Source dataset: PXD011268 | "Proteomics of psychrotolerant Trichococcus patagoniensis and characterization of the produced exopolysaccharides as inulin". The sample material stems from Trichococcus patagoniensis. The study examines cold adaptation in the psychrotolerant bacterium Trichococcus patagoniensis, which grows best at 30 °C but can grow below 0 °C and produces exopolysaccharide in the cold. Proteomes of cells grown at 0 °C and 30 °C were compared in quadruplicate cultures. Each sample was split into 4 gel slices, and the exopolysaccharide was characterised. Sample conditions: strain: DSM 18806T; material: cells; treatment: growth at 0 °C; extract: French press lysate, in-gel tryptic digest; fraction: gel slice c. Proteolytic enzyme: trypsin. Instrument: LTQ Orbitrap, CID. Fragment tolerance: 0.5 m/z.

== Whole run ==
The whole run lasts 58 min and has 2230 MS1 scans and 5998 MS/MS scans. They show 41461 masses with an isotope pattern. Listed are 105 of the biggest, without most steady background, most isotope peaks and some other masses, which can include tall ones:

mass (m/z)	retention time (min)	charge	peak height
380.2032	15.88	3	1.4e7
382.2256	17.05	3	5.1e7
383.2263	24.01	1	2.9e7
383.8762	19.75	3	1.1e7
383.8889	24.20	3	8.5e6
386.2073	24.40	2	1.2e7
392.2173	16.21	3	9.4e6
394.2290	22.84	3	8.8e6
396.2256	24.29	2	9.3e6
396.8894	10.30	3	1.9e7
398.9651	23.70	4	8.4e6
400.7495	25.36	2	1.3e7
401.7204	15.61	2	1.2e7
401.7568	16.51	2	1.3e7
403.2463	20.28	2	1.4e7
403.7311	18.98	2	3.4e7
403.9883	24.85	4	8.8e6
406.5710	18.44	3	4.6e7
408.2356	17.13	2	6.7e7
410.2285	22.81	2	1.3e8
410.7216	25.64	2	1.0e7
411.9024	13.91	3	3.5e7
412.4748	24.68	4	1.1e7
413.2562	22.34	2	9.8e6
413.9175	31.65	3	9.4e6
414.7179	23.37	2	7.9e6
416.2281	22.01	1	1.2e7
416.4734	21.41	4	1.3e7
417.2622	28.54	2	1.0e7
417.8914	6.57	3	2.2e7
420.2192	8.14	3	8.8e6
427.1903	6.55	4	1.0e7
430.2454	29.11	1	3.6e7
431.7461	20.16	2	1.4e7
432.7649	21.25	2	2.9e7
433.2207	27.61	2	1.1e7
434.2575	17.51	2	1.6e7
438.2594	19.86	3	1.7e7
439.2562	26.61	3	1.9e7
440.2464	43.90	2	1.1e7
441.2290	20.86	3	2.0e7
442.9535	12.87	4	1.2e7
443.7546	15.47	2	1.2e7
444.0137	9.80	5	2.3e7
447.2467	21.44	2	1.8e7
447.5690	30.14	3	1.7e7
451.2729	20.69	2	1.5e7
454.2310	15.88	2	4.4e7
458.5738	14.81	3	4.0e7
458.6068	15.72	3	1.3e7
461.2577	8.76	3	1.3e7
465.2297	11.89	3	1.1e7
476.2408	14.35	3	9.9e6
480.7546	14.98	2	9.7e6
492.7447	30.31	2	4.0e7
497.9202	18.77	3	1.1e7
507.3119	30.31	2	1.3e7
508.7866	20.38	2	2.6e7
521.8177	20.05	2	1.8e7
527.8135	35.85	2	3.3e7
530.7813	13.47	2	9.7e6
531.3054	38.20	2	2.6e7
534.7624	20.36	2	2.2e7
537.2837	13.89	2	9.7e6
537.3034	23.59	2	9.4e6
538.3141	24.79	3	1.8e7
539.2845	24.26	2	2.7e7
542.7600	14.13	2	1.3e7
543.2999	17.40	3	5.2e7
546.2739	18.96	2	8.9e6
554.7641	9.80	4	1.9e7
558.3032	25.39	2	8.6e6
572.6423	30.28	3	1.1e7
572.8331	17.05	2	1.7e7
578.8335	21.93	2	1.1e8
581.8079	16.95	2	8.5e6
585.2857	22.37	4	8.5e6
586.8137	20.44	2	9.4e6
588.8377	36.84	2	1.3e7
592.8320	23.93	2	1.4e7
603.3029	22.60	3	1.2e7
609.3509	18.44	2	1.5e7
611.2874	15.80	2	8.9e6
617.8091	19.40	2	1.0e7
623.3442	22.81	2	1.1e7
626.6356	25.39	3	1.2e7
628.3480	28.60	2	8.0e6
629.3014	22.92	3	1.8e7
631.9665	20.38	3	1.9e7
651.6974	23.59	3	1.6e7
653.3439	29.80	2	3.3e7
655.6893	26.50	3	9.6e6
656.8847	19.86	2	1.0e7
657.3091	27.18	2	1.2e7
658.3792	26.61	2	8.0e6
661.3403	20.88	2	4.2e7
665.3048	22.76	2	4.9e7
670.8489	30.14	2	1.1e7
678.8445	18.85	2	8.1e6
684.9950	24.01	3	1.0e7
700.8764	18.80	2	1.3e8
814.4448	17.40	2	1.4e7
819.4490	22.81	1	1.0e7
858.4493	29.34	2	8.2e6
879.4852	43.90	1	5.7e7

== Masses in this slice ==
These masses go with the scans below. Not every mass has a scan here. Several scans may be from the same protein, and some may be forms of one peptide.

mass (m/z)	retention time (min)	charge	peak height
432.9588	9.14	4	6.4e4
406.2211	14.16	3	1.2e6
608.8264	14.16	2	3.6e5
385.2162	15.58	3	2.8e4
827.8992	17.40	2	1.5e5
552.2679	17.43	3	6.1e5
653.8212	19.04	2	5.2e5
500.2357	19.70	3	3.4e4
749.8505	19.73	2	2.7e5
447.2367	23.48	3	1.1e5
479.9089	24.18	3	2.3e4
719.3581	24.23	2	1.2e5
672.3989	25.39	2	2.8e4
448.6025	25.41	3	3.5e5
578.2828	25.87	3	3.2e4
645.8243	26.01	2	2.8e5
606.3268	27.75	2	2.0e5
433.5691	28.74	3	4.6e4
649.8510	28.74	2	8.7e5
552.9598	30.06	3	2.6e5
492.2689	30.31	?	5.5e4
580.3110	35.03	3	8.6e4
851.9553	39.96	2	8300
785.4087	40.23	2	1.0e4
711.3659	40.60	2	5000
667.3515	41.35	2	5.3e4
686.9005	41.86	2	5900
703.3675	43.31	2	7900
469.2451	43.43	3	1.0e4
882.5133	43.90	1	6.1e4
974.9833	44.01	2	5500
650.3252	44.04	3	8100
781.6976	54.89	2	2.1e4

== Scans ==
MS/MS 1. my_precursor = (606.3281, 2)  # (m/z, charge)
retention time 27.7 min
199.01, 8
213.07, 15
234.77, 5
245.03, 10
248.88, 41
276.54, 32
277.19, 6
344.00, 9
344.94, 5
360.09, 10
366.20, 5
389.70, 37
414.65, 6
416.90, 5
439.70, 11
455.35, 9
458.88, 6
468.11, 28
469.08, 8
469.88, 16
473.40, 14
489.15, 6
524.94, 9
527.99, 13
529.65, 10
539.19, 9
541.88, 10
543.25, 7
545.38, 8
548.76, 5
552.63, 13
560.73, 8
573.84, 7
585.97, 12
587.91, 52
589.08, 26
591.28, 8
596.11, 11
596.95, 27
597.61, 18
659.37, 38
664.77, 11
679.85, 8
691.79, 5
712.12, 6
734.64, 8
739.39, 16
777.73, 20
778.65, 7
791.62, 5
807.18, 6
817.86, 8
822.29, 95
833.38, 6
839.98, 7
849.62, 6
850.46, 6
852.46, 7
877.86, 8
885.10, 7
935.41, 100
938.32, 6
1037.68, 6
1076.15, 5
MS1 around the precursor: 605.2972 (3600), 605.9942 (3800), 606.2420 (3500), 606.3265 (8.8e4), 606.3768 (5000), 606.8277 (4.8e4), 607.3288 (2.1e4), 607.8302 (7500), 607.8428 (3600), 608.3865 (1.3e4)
Interpretation: YIIYGEGQIR
How sure: 99%
Also possible: -
Source protein: Gamma-glutamyl phosphate reductase (proA, A0A2T5IFT1)
Assigned peaks:
248.88 → a2
277.19 → b2
455.35 → y4-H2O
473.40 → y4
524.94 → y9 2+
597.61 → p-H2O 2+
659.37 → y6
739.39 → b6
822.29 → y7
935.41 → y8
1037.68 → b9

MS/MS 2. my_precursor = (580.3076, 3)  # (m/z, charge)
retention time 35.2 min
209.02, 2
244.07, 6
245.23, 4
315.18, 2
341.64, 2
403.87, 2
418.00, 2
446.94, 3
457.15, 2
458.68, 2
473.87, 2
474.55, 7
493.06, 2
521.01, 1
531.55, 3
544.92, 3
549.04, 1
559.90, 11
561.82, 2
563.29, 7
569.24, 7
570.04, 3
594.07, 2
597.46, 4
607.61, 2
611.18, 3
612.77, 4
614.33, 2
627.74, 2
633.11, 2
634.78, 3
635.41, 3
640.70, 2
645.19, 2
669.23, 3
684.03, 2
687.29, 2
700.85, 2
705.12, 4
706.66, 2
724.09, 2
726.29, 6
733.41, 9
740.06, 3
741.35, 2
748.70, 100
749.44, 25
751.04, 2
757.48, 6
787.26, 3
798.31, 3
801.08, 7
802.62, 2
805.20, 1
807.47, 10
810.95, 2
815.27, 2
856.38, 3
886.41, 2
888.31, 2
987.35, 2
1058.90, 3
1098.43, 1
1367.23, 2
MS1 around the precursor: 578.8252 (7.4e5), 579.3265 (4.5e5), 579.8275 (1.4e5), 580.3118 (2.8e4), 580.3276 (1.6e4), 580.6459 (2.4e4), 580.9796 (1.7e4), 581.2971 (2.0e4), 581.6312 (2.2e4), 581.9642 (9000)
Interpretation: no confident match

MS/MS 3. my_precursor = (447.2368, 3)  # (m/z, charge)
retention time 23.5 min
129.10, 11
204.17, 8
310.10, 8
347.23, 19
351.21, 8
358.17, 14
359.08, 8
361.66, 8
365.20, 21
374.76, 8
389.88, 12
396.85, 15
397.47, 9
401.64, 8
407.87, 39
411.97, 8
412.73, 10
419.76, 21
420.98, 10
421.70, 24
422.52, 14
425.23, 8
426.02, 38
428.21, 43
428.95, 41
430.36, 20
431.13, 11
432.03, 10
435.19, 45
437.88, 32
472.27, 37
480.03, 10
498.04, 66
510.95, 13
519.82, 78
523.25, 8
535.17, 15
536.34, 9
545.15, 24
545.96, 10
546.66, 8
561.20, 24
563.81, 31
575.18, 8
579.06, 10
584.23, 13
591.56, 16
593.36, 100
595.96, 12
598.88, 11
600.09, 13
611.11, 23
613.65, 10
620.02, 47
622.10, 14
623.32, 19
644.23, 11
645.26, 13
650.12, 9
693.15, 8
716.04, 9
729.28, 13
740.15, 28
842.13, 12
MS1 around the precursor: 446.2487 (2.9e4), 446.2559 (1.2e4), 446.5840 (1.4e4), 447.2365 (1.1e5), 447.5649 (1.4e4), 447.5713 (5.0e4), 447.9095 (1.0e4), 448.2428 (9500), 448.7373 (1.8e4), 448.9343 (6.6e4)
Interpretation: GPM(ox)GLKELTSYK
How sure: 99%
Also possible: -
Source protein: Gamma-glutamyl phosphate reductase (proA, A0A2T5IFT1)
Assigned peaks:
310.10 → y2
361.66 → y6-H2O 2+
365.20 → b7 2+
421.70 → b8 2+
428.21 → y11 3+
435.19 → y7 2+
472.27 → b9 2+
480.03 → y4-H2O
498.04 → y4
519.82 → y9 2+
593.36 → y10 2+
600.09 → b6
611.11 → y5
740.15 → y6

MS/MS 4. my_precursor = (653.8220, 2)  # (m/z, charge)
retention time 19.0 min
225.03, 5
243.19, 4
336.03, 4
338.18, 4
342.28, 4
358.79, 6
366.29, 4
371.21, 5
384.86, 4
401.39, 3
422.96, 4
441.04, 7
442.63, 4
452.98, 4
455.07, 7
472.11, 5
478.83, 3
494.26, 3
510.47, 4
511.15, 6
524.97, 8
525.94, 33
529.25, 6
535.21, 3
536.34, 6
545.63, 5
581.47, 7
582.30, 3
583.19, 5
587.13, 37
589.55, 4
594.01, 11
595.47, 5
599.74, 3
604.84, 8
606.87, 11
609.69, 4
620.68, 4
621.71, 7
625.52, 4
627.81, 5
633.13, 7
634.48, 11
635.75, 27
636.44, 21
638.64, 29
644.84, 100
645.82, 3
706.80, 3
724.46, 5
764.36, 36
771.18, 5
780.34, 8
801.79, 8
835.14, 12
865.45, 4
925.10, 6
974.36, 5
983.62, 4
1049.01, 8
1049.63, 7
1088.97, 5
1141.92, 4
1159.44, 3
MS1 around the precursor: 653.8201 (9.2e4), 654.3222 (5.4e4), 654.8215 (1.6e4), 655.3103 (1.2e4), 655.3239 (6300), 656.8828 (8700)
Interpretation: QETLALGNM(ox)DAK
How sure: 99%
Also possible: -
Source protein: GDP-mannose 4,6-dehydratase (gmd, A0A2T5IQ36)
Assigned peaks:
455.07 → b4-NH3
472.11 → b4
524.97 → b5-H2O or y10 2+
525.94 → b5-NH3
594.01 → y5
633.13 → y6-H2O
644.84 → p-H2O 2+
764.36 → y7
835.14 → y8
974.36 → b9

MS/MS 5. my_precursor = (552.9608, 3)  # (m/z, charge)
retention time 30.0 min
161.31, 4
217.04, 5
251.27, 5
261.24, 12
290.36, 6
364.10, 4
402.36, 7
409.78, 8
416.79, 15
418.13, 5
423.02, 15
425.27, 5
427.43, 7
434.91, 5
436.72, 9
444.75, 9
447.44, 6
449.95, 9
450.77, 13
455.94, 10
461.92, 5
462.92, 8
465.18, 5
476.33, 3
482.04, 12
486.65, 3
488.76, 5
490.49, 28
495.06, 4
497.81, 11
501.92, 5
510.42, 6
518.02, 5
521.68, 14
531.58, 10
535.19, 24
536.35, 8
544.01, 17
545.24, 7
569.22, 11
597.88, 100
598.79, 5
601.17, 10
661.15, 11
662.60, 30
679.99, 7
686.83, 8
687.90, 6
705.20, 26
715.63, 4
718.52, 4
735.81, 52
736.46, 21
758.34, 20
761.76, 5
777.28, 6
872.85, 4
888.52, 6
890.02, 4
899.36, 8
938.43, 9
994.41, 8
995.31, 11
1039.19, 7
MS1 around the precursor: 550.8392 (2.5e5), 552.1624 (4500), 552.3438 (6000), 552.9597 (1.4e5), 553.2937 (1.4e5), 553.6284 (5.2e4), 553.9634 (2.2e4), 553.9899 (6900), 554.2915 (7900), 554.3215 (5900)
Interpretation: ADYISIHVPVNAETK
How sure: 90%
Also possible: -
Source protein: D-3-phosphoglycerate dehydrogenase (C8U37_105167, A0A2T5IN82)
Assigned peaks:
436.72 → y12 3+
497.81 → y9 2+
597.88 → y11 2+
661.15 → y6
705.20 → b13 2+
735.81 → y13 2+
758.34 → y7
899.36 → b8
994.41 → y9

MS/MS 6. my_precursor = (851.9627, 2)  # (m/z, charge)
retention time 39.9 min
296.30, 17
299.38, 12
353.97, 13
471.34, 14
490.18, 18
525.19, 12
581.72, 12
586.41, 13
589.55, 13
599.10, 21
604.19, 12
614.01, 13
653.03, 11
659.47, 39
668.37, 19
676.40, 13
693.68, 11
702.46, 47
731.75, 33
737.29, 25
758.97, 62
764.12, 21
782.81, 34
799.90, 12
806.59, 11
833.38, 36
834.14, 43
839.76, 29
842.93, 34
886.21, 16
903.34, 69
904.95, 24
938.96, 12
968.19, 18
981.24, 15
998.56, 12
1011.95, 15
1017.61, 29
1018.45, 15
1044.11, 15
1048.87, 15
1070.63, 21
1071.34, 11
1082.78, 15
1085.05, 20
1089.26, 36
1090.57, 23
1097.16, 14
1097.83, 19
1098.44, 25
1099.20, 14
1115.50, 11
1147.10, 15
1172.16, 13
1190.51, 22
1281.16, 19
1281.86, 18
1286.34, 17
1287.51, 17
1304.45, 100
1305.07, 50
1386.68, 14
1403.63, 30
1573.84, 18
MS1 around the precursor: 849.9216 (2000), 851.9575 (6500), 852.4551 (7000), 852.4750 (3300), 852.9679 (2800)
Interpretation: GELVNTADMLAALKEK
How sure: 99%
Also possible: -
Source protein: D-3-phosphoglycerate dehydrogenase (C8U37_105167, A0A2T5IN82)
Assigned peaks:
614.01 → b6
653.03 → y12 2+
659.47 → y6
668.37 → b7-NH3
702.46 → y13 2+
758.97 → y14 2+
842.93 → p-H2O 2+
903.34 → y8
1089.26 → y10
1098.44 → b11-NH3
1115.50 → b11
1190.51 → y11
1287.51 → y12-NH3
1304.45 → y12
1386.68 → y13-NH3
1403.63 → y13

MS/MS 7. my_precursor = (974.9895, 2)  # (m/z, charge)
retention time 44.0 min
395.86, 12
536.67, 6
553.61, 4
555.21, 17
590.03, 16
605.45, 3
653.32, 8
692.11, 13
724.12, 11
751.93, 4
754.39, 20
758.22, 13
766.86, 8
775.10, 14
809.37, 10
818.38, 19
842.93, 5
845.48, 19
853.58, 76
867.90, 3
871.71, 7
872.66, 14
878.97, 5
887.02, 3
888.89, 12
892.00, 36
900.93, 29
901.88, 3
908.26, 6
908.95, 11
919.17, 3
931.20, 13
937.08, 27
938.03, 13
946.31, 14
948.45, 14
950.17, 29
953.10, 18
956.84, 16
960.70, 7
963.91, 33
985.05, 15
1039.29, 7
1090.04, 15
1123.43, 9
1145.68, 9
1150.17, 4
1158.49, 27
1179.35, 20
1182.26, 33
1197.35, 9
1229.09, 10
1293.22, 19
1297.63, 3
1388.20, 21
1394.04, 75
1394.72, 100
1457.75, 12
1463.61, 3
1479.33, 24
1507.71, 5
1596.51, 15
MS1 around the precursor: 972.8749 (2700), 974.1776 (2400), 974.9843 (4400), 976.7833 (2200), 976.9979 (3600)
Interpretation: EIAQLPDPIGYVEEM(ox)TK
How sure: 99%
Also possible: -
Source protein: Gamma-glutamyl phosphate reductase (proA, A0A2T5IFT1)
Assigned peaks:
555.21 → b5
653.32 → y5
754.39 → y13 2+
818.38 → y14 2+
853.58 → y15 2+
1182.26 → y10
1197.35 → b11
1297.63 → y11
1394.72 → y12
1507.71 → y13

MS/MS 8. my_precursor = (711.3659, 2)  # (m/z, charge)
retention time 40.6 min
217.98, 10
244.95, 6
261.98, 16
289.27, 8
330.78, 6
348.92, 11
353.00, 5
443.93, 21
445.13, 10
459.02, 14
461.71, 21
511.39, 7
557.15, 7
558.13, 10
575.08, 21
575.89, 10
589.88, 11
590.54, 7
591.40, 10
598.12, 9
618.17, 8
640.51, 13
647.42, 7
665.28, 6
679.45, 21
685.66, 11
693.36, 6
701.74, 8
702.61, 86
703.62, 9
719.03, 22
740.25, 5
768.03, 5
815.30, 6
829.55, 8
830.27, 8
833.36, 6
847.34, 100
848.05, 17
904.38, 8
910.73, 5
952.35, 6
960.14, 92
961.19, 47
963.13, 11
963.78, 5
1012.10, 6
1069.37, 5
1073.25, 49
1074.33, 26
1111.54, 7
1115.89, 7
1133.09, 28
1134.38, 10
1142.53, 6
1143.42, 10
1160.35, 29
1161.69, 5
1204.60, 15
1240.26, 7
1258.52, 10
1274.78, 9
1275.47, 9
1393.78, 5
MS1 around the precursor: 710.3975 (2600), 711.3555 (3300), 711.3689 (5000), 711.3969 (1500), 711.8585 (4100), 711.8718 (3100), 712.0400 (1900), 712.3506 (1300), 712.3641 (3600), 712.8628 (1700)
Interpretation: M(ox)NSLLQEMGIAAK
How sure: 99%
Also possible: -
Source protein: Gamma-glutamyl phosphate reductase (proA, A0A2T5IFT1)
Assigned peaks:
217.98 → y2
244.95 → b2-NH3
261.98 → b2
330.78 → b3-H2O
348.92 → b3
443.93 → b4-H2O
459.02 → y5
461.71 → b4
557.15 → b5-H2O
558.13 → b5-NH3
575.08 → b5
575.89 → b5 13C
589.88 → y6
719.03 → y7
847.34 → y8
960.14 → y9
961.19 → y9 13C
963.13 → b8
1073.25 → y10
1074.33 → y10 13C
1133.09 → b10
1142.53 → y11-H2O
1143.42 → y11-NH3
1160.35 → y11
1275.47 → b12

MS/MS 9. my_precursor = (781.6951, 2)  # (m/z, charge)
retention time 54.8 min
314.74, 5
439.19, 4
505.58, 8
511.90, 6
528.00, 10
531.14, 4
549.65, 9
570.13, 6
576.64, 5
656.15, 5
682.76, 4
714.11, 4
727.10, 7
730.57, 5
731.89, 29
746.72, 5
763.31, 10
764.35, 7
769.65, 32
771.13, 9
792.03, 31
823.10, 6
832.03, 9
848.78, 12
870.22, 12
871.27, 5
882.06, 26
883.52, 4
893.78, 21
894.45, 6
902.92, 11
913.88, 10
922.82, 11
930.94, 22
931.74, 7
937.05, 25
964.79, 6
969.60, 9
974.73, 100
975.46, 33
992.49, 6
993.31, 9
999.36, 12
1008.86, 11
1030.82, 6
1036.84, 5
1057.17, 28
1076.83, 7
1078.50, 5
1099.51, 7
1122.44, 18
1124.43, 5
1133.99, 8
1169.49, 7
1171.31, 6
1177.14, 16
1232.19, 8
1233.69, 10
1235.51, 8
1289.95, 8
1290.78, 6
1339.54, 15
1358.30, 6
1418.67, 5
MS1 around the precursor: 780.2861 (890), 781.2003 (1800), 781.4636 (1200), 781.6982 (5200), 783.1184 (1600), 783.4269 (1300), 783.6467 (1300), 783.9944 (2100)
Interpretation: unidentified

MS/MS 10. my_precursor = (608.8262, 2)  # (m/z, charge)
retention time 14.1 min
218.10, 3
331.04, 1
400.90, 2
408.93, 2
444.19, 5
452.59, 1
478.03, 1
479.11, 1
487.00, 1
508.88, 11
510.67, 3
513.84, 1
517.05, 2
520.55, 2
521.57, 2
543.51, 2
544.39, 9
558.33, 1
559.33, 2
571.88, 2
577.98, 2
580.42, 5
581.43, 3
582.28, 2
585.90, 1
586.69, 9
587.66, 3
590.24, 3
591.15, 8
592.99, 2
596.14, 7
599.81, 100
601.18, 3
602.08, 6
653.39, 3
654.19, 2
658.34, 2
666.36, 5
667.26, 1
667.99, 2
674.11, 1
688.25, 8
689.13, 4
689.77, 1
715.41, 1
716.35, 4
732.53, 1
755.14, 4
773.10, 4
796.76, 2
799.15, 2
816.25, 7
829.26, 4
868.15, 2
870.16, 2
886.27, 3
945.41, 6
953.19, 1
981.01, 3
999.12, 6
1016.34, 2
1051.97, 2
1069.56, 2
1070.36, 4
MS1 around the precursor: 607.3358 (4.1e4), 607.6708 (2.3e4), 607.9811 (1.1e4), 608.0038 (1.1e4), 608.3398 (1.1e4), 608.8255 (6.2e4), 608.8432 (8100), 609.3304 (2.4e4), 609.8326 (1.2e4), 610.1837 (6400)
Interpretation: EAAEKEDLIAK
How sure: 99%
Also possible: -
Source protein: trans-2-enoyl-CoA reductase (NAD(+)) (C8U37_11826, A0A2T5IEH6)
Assigned peaks:
218.10 → y2
444.19 → y4
508.88 → y9 2+
544.39 → y10 2+
559.33 → y5
599.81 → p-H2O 2+
688.25 → y6
689.13 → y6 13C
755.14 → b7-H2O
773.10 → b7
816.25 → y7
886.27 → b8
945.41 → y8
1016.34 → y9
1070.36 → b10

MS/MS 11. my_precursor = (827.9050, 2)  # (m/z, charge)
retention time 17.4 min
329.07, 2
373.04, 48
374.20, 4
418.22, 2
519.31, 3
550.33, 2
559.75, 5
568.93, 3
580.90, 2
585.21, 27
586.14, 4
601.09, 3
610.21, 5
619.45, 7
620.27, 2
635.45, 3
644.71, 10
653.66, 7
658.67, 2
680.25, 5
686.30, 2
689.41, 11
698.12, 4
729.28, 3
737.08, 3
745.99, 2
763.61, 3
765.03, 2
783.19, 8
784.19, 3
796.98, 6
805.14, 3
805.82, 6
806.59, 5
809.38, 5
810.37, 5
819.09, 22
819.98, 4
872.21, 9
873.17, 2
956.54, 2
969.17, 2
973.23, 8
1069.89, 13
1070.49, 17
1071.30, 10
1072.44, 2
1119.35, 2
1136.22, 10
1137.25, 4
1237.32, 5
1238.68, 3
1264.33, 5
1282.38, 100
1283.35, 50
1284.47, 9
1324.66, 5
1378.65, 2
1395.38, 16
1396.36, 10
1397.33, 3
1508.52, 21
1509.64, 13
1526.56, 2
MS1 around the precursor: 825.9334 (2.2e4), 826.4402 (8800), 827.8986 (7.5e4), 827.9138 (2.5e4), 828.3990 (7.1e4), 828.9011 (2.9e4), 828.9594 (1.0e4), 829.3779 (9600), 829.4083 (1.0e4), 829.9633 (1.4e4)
Interpretation: RTDPDTGETYTSAIK
How sure: 99%
Also possible: -
Source protein: trans-2-enoyl-CoA reductase (NAD(+)) (C8U37_11826, A0A2T5IEH6)
Assigned peaks:
373.04 → b3
374.20 → b3 13C
418.22 → y4
585.21 → b5
586.14 → b5 13C
783.19 → y7
784.19 → y7 13C
872.21 → b8
873.17 → b8 13C
973.23 → b9
1070.49 → y10
1071.30 → y10 13C
1119.35 → b10-NH3
1136.22 → b10
1137.25 → b10 13C
1237.32 → b11
1282.38 → y12
1283.35 → y12 13C
1395.38 → b13
1396.36 → b13 13C
1508.52 → b14
1509.64 → b14 13C

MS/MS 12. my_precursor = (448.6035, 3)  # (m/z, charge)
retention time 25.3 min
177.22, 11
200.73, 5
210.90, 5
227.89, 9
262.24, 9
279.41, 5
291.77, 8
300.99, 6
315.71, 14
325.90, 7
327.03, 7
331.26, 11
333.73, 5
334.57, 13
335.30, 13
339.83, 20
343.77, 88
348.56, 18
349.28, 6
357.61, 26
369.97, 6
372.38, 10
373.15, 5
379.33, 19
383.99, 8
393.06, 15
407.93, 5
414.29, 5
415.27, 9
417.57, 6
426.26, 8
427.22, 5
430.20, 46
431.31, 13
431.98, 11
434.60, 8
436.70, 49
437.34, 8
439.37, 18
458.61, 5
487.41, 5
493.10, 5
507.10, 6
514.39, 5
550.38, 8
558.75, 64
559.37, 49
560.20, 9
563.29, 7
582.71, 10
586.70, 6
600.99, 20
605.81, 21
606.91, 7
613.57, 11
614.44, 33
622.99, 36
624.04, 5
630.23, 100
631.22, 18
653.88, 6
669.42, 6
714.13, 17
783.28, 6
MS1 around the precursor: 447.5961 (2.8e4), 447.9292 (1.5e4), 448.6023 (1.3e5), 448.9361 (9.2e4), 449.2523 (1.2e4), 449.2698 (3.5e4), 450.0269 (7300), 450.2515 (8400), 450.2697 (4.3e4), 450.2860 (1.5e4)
Interpretation: VQKASSIAEVLAK
How sure: 99%
Also possible: -
Source protein: D-3-phosphoglycerate dehydrogenase (C8U37_105167, A0A2T5IN82)
Assigned peaks:
227.89 → b2
315.71 → y6 2+
331.26 → y3
348.56 → b7-H2O 2+
357.61 → b7 2+
372.38 → y7 2+
393.06 → b8 2+
430.20 → y4
431.31 → y4 13C
558.75 → y11 2+
622.99 → y12 2+
630.23 → y6
631.22 → y6 13C
714.13 → b7

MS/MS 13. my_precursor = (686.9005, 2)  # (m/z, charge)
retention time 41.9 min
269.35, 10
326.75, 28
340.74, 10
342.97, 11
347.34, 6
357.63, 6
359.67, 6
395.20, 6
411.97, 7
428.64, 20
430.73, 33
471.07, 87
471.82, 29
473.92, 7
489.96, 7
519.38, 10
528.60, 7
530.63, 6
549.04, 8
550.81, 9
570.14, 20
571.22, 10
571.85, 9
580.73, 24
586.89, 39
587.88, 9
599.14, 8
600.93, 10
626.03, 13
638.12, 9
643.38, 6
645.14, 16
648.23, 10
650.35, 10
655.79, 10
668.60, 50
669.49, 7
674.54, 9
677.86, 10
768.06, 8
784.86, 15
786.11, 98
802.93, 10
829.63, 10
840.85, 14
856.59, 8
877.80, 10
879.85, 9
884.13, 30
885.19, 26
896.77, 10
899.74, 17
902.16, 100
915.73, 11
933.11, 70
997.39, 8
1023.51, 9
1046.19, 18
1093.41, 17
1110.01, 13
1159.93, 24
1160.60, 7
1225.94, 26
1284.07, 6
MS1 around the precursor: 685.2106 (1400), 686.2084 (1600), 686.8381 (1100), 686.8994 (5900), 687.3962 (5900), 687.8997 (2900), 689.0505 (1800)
Interpretation: VINLFTDVPQVK
How sure: 99%
Also possible: -
Source protein: ABC-2 type transport system permease protein (C8U37_10141, A0A2T5IQU4)
Assigned peaks:
326.75 → b3
342.97 → y6 2+
411.97 → a4
471.07 → y4
570.14 → y5 or b5-NH3
580.73 → y10 2+
586.89 → b5
587.88 → b5 13C
677.86 → p-H2O 2+
768.06 → y7-H2O
786.11 → y7
884.13 → b8-H2O
902.16 → b8
933.11 → y8
1046.19 → y9

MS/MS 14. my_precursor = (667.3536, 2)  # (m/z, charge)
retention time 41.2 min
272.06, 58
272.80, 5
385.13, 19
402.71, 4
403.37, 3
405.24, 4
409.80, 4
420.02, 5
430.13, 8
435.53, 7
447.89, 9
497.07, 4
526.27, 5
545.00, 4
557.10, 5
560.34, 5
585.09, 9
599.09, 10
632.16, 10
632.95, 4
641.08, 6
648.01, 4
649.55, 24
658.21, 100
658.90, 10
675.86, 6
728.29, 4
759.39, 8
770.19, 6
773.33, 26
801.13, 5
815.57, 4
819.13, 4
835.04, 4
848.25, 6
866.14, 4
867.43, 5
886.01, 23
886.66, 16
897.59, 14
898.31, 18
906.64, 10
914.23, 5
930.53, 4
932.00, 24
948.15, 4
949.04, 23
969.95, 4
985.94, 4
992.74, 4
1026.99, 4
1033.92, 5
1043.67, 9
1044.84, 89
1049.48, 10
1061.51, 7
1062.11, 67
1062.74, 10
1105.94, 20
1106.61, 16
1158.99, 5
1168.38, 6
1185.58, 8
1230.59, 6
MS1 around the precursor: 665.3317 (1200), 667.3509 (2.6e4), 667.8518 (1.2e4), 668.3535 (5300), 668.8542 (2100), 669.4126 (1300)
Interpretation: LNGYLDC(cam)LIPR
How sure: 99%
Also possible: -
Source protein: Gamma-glutamyl phosphate reductase (proA, A0A2T5IFT1)
Assigned peaks:
272.06 → y2
385.13 → y3
420.02 → a4
430.13 → b4-H2O
447.89 → b4
773.33 → y6
819.13 → b7-NH3
886.66 → y7
1049.48 → y8
1062.11 → b9
1106.61 → y9

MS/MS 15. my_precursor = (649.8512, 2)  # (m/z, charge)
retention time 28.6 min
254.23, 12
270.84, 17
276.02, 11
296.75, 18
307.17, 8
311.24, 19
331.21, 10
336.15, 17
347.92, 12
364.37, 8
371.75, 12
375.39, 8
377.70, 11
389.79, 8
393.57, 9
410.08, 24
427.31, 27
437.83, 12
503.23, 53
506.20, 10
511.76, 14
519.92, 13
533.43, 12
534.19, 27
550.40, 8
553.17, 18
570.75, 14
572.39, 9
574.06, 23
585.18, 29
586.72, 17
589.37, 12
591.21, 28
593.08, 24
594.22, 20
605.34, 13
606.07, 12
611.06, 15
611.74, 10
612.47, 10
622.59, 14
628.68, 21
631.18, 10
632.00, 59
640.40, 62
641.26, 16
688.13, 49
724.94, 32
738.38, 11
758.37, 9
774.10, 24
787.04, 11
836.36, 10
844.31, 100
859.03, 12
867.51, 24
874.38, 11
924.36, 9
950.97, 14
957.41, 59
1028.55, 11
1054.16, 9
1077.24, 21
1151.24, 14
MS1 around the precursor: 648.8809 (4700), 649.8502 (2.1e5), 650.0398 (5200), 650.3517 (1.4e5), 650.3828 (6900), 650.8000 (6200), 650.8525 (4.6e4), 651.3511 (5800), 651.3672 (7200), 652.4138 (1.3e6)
Interpretation: GNVALGVNPLGC(cam)K
How sure: 99%
Also possible: -
Source protein: trans-2-enoyl-CoA reductase (NAD(+)) (C8U37_11826, A0A2T5IEH6)
Assigned peaks:
270.84 → b3
307.17 → y2
574.06 → y5
593.08 → b7-H2O
611.06 → b7
640.40 → p-H2O 2+
688.13 → y6
724.94 → b8
787.04 → y7
844.31 → y8
957.41 → y9
1028.55 → y10

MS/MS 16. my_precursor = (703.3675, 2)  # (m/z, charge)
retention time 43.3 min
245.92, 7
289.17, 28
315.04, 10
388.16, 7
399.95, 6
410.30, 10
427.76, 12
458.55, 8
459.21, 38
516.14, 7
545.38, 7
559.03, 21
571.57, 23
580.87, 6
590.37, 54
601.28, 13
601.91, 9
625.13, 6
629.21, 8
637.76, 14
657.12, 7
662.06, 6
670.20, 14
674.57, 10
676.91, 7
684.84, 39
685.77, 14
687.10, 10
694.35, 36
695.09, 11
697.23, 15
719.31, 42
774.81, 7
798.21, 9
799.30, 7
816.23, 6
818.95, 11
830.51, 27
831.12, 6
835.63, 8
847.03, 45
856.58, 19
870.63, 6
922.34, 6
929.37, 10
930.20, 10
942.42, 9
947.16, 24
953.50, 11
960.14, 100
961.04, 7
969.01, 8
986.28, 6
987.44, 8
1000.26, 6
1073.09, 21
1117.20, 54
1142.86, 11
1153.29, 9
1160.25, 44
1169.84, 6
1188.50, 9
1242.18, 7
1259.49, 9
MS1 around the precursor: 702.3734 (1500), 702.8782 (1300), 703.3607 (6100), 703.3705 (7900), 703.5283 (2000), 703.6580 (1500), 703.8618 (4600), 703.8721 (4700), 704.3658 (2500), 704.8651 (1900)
Compared with scan 8, this peptide measures about 16.00 Da lighter. Recurring here: scan 8's y5, y6, y7, y8, y9 and y11. Moved by the same mass: scan 8's b2 to 245.92, b5 to 559.03, b8 to 947.16, b10 to 1117.20, b12 to 1259.49.
Interpretation: MNSLLQEMGIAAK
How sure: 99%
Also possible: -
Source protein: Gamma-glutamyl phosphate reductase (proA, A0A2T5IFT1)
Assigned peaks:
245.92 → b2
289.17 → y3
315.04 → b3-H2O
427.76 → b4-H2O
459.21 → y5
559.03 → b5
580.87 → y11 2+
590.37 → y6
637.76 → y12 2+
670.20 → b6-NH3
687.10 → b6
694.35 → p-H2O 2+
719.31 → y7
798.21 → b7-H2O
816.23 → b7
847.03 → y8
947.16 → b8
960.14 → y9
961.04 → y9 13C
986.28 → b9-H2O
1117.20 → b10
1160.25 → y11
1188.50 → b11
1259.49 → b12

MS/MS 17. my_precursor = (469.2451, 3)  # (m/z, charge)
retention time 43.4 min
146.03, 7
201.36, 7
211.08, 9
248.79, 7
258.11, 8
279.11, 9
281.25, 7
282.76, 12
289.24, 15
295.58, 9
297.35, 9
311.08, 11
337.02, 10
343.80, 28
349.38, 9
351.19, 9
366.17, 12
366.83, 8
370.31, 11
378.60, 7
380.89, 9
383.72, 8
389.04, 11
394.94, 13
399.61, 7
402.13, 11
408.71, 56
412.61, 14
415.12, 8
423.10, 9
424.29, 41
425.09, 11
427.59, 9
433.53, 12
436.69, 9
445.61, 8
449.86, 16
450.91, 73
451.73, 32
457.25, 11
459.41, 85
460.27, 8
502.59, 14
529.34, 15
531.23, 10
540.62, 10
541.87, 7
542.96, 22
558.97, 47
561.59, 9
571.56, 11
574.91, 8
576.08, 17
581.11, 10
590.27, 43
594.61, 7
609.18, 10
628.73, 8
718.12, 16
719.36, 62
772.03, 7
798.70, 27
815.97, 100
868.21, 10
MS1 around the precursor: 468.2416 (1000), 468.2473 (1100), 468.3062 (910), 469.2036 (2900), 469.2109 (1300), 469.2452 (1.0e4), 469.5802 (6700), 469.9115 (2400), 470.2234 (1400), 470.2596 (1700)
The same neutral mass as scan 16, in a different charge state and at about the same time. Shared peaks include that scan's y3, y5, y6, y7 and y11 2+.
Interpretation: MNSLLQEMGIAAK
How sure: 99%
Also possible: -
Source protein: Gamma-glutamyl phosphate reductase (proA, A0A2T5IFT1)
Assigned peaks:
289.24 → y3
295.58 → y6 2+
399.61 → b7-H2O 2+
402.13 → y4
408.71 → b7 2+
424.29 → y8 2+
459.41 → y5
460.27 → y5 13C
558.97 → b10 2+ or b5
581.11 → y11 2+
590.27 → y6
594.61 → b11 2+
628.73 → y12-H2O 2+
719.36 → y7

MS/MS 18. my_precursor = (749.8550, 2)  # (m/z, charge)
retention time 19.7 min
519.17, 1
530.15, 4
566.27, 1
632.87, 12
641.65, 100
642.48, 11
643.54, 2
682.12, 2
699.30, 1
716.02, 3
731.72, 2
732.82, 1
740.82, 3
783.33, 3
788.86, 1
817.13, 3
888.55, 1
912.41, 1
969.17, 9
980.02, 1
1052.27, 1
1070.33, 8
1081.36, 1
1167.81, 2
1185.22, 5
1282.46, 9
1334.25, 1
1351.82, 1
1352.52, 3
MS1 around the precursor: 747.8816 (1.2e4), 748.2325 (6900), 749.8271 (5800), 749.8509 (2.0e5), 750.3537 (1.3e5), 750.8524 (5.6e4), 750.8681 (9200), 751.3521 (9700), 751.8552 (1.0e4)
Against scan 11, this peptide measures about 156.10 Da lighter. The peaks in common include scan 11's y7, y10 and y12. Moved by the same mass: that scan's b8 to 716.02 (b7 here), b9 to 817.13 (b8 here), b14 to 1352.52 (b13 here).
Interpretation: TDPDTGETYTSAIK
How sure: 99%
Also possible: -
Source protein: trans-2-enoyl-CoA reductase (NAD(+)) (C8U37_11826, A0A2T5IEH6)
Assigned peaks:
519.17 → y5
530.15 → b5
632.87 → y12-H2O 2+
641.65 → y12 2+
682.12 → y6
716.02 → b7
740.82 → p-H2O 2+
783.33 → y7
817.13 → b8
969.17 → y9
1070.33 → y10
1185.22 → y11
1282.46 → y12
1352.52 → b13

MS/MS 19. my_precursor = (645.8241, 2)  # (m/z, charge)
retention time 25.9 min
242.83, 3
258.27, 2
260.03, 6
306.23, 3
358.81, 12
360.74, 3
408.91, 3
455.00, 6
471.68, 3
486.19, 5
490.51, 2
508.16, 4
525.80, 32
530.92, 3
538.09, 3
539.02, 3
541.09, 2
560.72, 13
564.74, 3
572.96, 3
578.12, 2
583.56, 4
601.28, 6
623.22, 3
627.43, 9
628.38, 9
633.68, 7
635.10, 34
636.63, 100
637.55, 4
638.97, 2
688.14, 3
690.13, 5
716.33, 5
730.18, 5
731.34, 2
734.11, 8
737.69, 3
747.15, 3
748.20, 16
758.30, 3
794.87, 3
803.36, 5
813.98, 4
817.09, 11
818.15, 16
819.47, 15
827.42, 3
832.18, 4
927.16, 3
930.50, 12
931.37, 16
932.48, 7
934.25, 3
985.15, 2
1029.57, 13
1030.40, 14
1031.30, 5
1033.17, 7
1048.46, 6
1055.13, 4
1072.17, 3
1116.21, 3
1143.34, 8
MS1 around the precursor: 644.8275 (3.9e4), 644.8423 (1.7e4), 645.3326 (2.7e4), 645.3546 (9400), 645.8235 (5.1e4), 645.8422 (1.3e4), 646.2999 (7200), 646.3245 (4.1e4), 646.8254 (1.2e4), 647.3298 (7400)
Against scan 4, this peptide measures about 16.00 Da lighter. Moved by the same mass: scan 4's y5 to 578.12, y7 to 748.20, y8 to 819.47.
Interpretation: QETLALGNMDAK
How sure: 99%
Also possible: -
Source protein: GDP-mannose 4,6-dehydratase (gmd, A0A2T5IQ36)
Assigned peaks:
358.81 → b3
455.00 → b4-NH3
578.12 → y5
635.10 → y6
636.63 → p-H2O 2+
730.18 → y7-H2O
731.34 → y7-H2O 13C
748.20 → y7
819.47 → y8
827.42 → b8

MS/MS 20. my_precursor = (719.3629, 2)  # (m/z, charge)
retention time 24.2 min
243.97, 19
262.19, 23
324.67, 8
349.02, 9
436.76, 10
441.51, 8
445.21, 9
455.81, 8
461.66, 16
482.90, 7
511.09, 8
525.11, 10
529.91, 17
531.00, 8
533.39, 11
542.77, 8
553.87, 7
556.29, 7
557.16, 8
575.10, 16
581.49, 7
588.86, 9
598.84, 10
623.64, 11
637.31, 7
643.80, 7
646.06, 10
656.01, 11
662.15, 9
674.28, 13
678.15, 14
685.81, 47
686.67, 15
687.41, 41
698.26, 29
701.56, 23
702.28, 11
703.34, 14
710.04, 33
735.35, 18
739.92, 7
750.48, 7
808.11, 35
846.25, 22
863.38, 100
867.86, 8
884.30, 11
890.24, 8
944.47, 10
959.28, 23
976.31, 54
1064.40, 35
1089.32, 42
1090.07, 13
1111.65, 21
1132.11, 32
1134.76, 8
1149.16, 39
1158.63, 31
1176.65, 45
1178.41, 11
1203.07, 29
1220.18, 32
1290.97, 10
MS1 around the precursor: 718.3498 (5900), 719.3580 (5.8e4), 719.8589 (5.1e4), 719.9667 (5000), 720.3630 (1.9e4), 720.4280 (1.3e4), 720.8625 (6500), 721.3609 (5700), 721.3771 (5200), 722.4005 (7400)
Relative to scan 8, the neutral mass is about 15.99 Da heavier. Shared peaks include that scan's b3 and b5. Shifted by that mass: that scan's b10 to 1149.16, y7 to 735.35, y8 to 863.38, y9 to 976.31, y10 to 1089.32.
Interpretation: M(ox)NSLLQEM(ox)GIAAK
How sure: 99%
Also possible: -
Source protein: Gamma-glutamyl phosphate reductase (proA, A0A2T5IFT1)
Assigned peaks:
243.97 → b2-H2O
349.02 → b3
557.16 → b5-H2O
575.10 → b5
588.86 → y11 2+
703.34 → b6
710.04 → p-H2O 2+
735.35 → y7
846.25 → y8-NH3
863.38 → y8
959.28 → y9-NH3
976.31 → y9
1089.32 → y10
1149.16 → b10
1176.65 → y11
1220.18 → b11

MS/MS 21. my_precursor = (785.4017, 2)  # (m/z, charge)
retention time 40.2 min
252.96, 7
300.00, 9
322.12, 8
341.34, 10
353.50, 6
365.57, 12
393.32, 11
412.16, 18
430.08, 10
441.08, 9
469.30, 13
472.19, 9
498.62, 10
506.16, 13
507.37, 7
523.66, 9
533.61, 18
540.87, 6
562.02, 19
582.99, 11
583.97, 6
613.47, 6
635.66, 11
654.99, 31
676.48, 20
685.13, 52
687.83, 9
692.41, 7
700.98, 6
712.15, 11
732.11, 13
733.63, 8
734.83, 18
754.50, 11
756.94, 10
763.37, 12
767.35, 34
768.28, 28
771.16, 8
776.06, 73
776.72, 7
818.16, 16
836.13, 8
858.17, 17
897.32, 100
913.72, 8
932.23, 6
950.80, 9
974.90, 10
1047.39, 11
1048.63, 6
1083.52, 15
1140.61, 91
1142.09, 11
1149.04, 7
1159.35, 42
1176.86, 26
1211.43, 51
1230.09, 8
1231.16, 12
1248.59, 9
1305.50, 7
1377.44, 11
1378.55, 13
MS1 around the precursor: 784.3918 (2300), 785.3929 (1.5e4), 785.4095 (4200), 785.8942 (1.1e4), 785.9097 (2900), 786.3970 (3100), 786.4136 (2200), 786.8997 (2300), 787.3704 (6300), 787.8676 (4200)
Interpretation: SLGTAGWYNNIAFR
How sure: 99%
Also possible: -
Source protein: trans-2-enoyl-CoA reductase (NAD(+)) (C8U37_11826, A0A2T5IEH6)
Assigned peaks:
322.12 → y2
393.32 → y3
412.16 → b5-H2O
430.08 → b5
469.30 → b6-H2O
506.16 → y4
685.13 → y12 2+
776.06 → p-H2O 2+
836.13 → b8
897.32 → y7
932.23 → b9-H2O
1047.39 → b10-NH3
1083.52 → y8
1140.61 → y9
1159.35 → b11-H2O
1211.43 → y10
1248.59 → b12
1377.44 → b13-H2O
1378.55 → b13-NH3

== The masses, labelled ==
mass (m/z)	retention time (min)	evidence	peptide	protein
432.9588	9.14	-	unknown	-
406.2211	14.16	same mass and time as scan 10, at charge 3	EAAEKEDLIAK	trans-2-enoyl-CoA reductase (NAD(+)) (A0A2T5IEH6)
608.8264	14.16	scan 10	EAAEKEDLIAK	trans-2-enoyl-CoA reductase (NAD(+)) (A0A2T5IEH6)
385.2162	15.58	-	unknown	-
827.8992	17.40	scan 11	RTDPDTGETYTSAIK	trans-2-enoyl-CoA reductase (NAD(+)) (A0A2T5IEH6)
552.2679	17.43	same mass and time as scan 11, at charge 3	RTDPDTGETYTSAIK	trans-2-enoyl-CoA reductase (NAD(+)) (A0A2T5IEH6)
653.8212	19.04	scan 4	QETLALGNM(ox)DAK	gmd
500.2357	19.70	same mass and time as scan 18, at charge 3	TDPDTGETYTSAIK	trans-2-enoyl-CoA reductase (NAD(+)) (A0A2T5IEH6)
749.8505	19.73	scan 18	TDPDTGETYTSAIK	trans-2-enoyl-CoA reductase (NAD(+)) (A0A2T5IEH6)
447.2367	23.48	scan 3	GPM(ox)GLKELTSYK	proA
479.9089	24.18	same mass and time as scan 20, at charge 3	M(ox)NSLLQEM(ox)GIAAK	proA
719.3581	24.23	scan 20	M(ox)NSLLQEM(ox)GIAAK	proA
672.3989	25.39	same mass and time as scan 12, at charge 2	VQKASSIAEVLAK	D-3-phosphoglycerate dehydrogenase (A0A2T5IN82)
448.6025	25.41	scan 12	VQKASSIAEVLAK	D-3-phosphoglycerate dehydrogenase (A0A2T5IN82)
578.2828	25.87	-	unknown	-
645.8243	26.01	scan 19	QETLALGNMDAK	gmd
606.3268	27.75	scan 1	YIIYGEGQIR	proA
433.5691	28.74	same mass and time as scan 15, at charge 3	GNVALGVNPLGC(cam)K	trans-2-enoyl-CoA reductase (NAD(+)) (A0A2T5IEH6)
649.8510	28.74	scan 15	GNVALGVNPLGC(cam)K	trans-2-enoyl-CoA reductase (NAD(+)) (A0A2T5IEH6)
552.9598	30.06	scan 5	ADYISIHVPVNAETK	D-3-phosphoglycerate dehydrogenase (A0A2T5IN82)
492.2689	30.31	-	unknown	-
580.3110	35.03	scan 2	unknown	-
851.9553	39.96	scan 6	GELVNTADMLAALKEK	D-3-phosphoglycerate dehydrogenase (A0A2T5IN82)
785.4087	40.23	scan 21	SLGTAGWYNNIAFR	trans-2-enoyl-CoA reductase (NAD(+)) (A0A2T5IEH6)
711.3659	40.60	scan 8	M(ox)NSLLQEMGIAAK	proA
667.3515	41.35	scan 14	LNGYLDC(cam)LIPR	proA
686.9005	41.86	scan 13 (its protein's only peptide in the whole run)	VINLFTDVPQVK	ABC-2 type transport system permease protein (A0A2T5IQU4) (rests on one peptide)
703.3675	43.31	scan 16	MNSLLQEMGIAAK	proA
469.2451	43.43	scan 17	MNSLLQEMGIAAK	proA
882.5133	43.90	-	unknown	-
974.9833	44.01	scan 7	EIAQLPDPIGYVEEM(ox)TK	proA
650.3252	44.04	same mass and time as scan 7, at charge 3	EIAQLPDPIGYVEEM(ox)TK	proA
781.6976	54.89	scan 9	unknown	-

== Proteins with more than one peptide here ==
- Scans 1, 3, 7, 8, 14, 16, 17 and 20: 5 peptides of Gamma-glutamyl phosphate reductase (proA, A0A2T5IFT1). These scans cover residues 1-13, 85-101, 193-203 and 394-415 of its 416 residues.
- Scans 5, 6 and 12: 3 peptides of D-3-phosphoglycerate dehydrogenase (C8U37_105167, A0A2T5IN82). These scans cover residues 179-206 and 229-244 of its 389 residues.
- Scans 10, 11, 15, 18 and 21: 5 peptides of trans-2-enoyl-CoA reductase (NAD(+)) (C8U37_11826, A0A2T5IEH6). These scans cover residues 10-22, 83-107 and 146-160 of its 398 residues.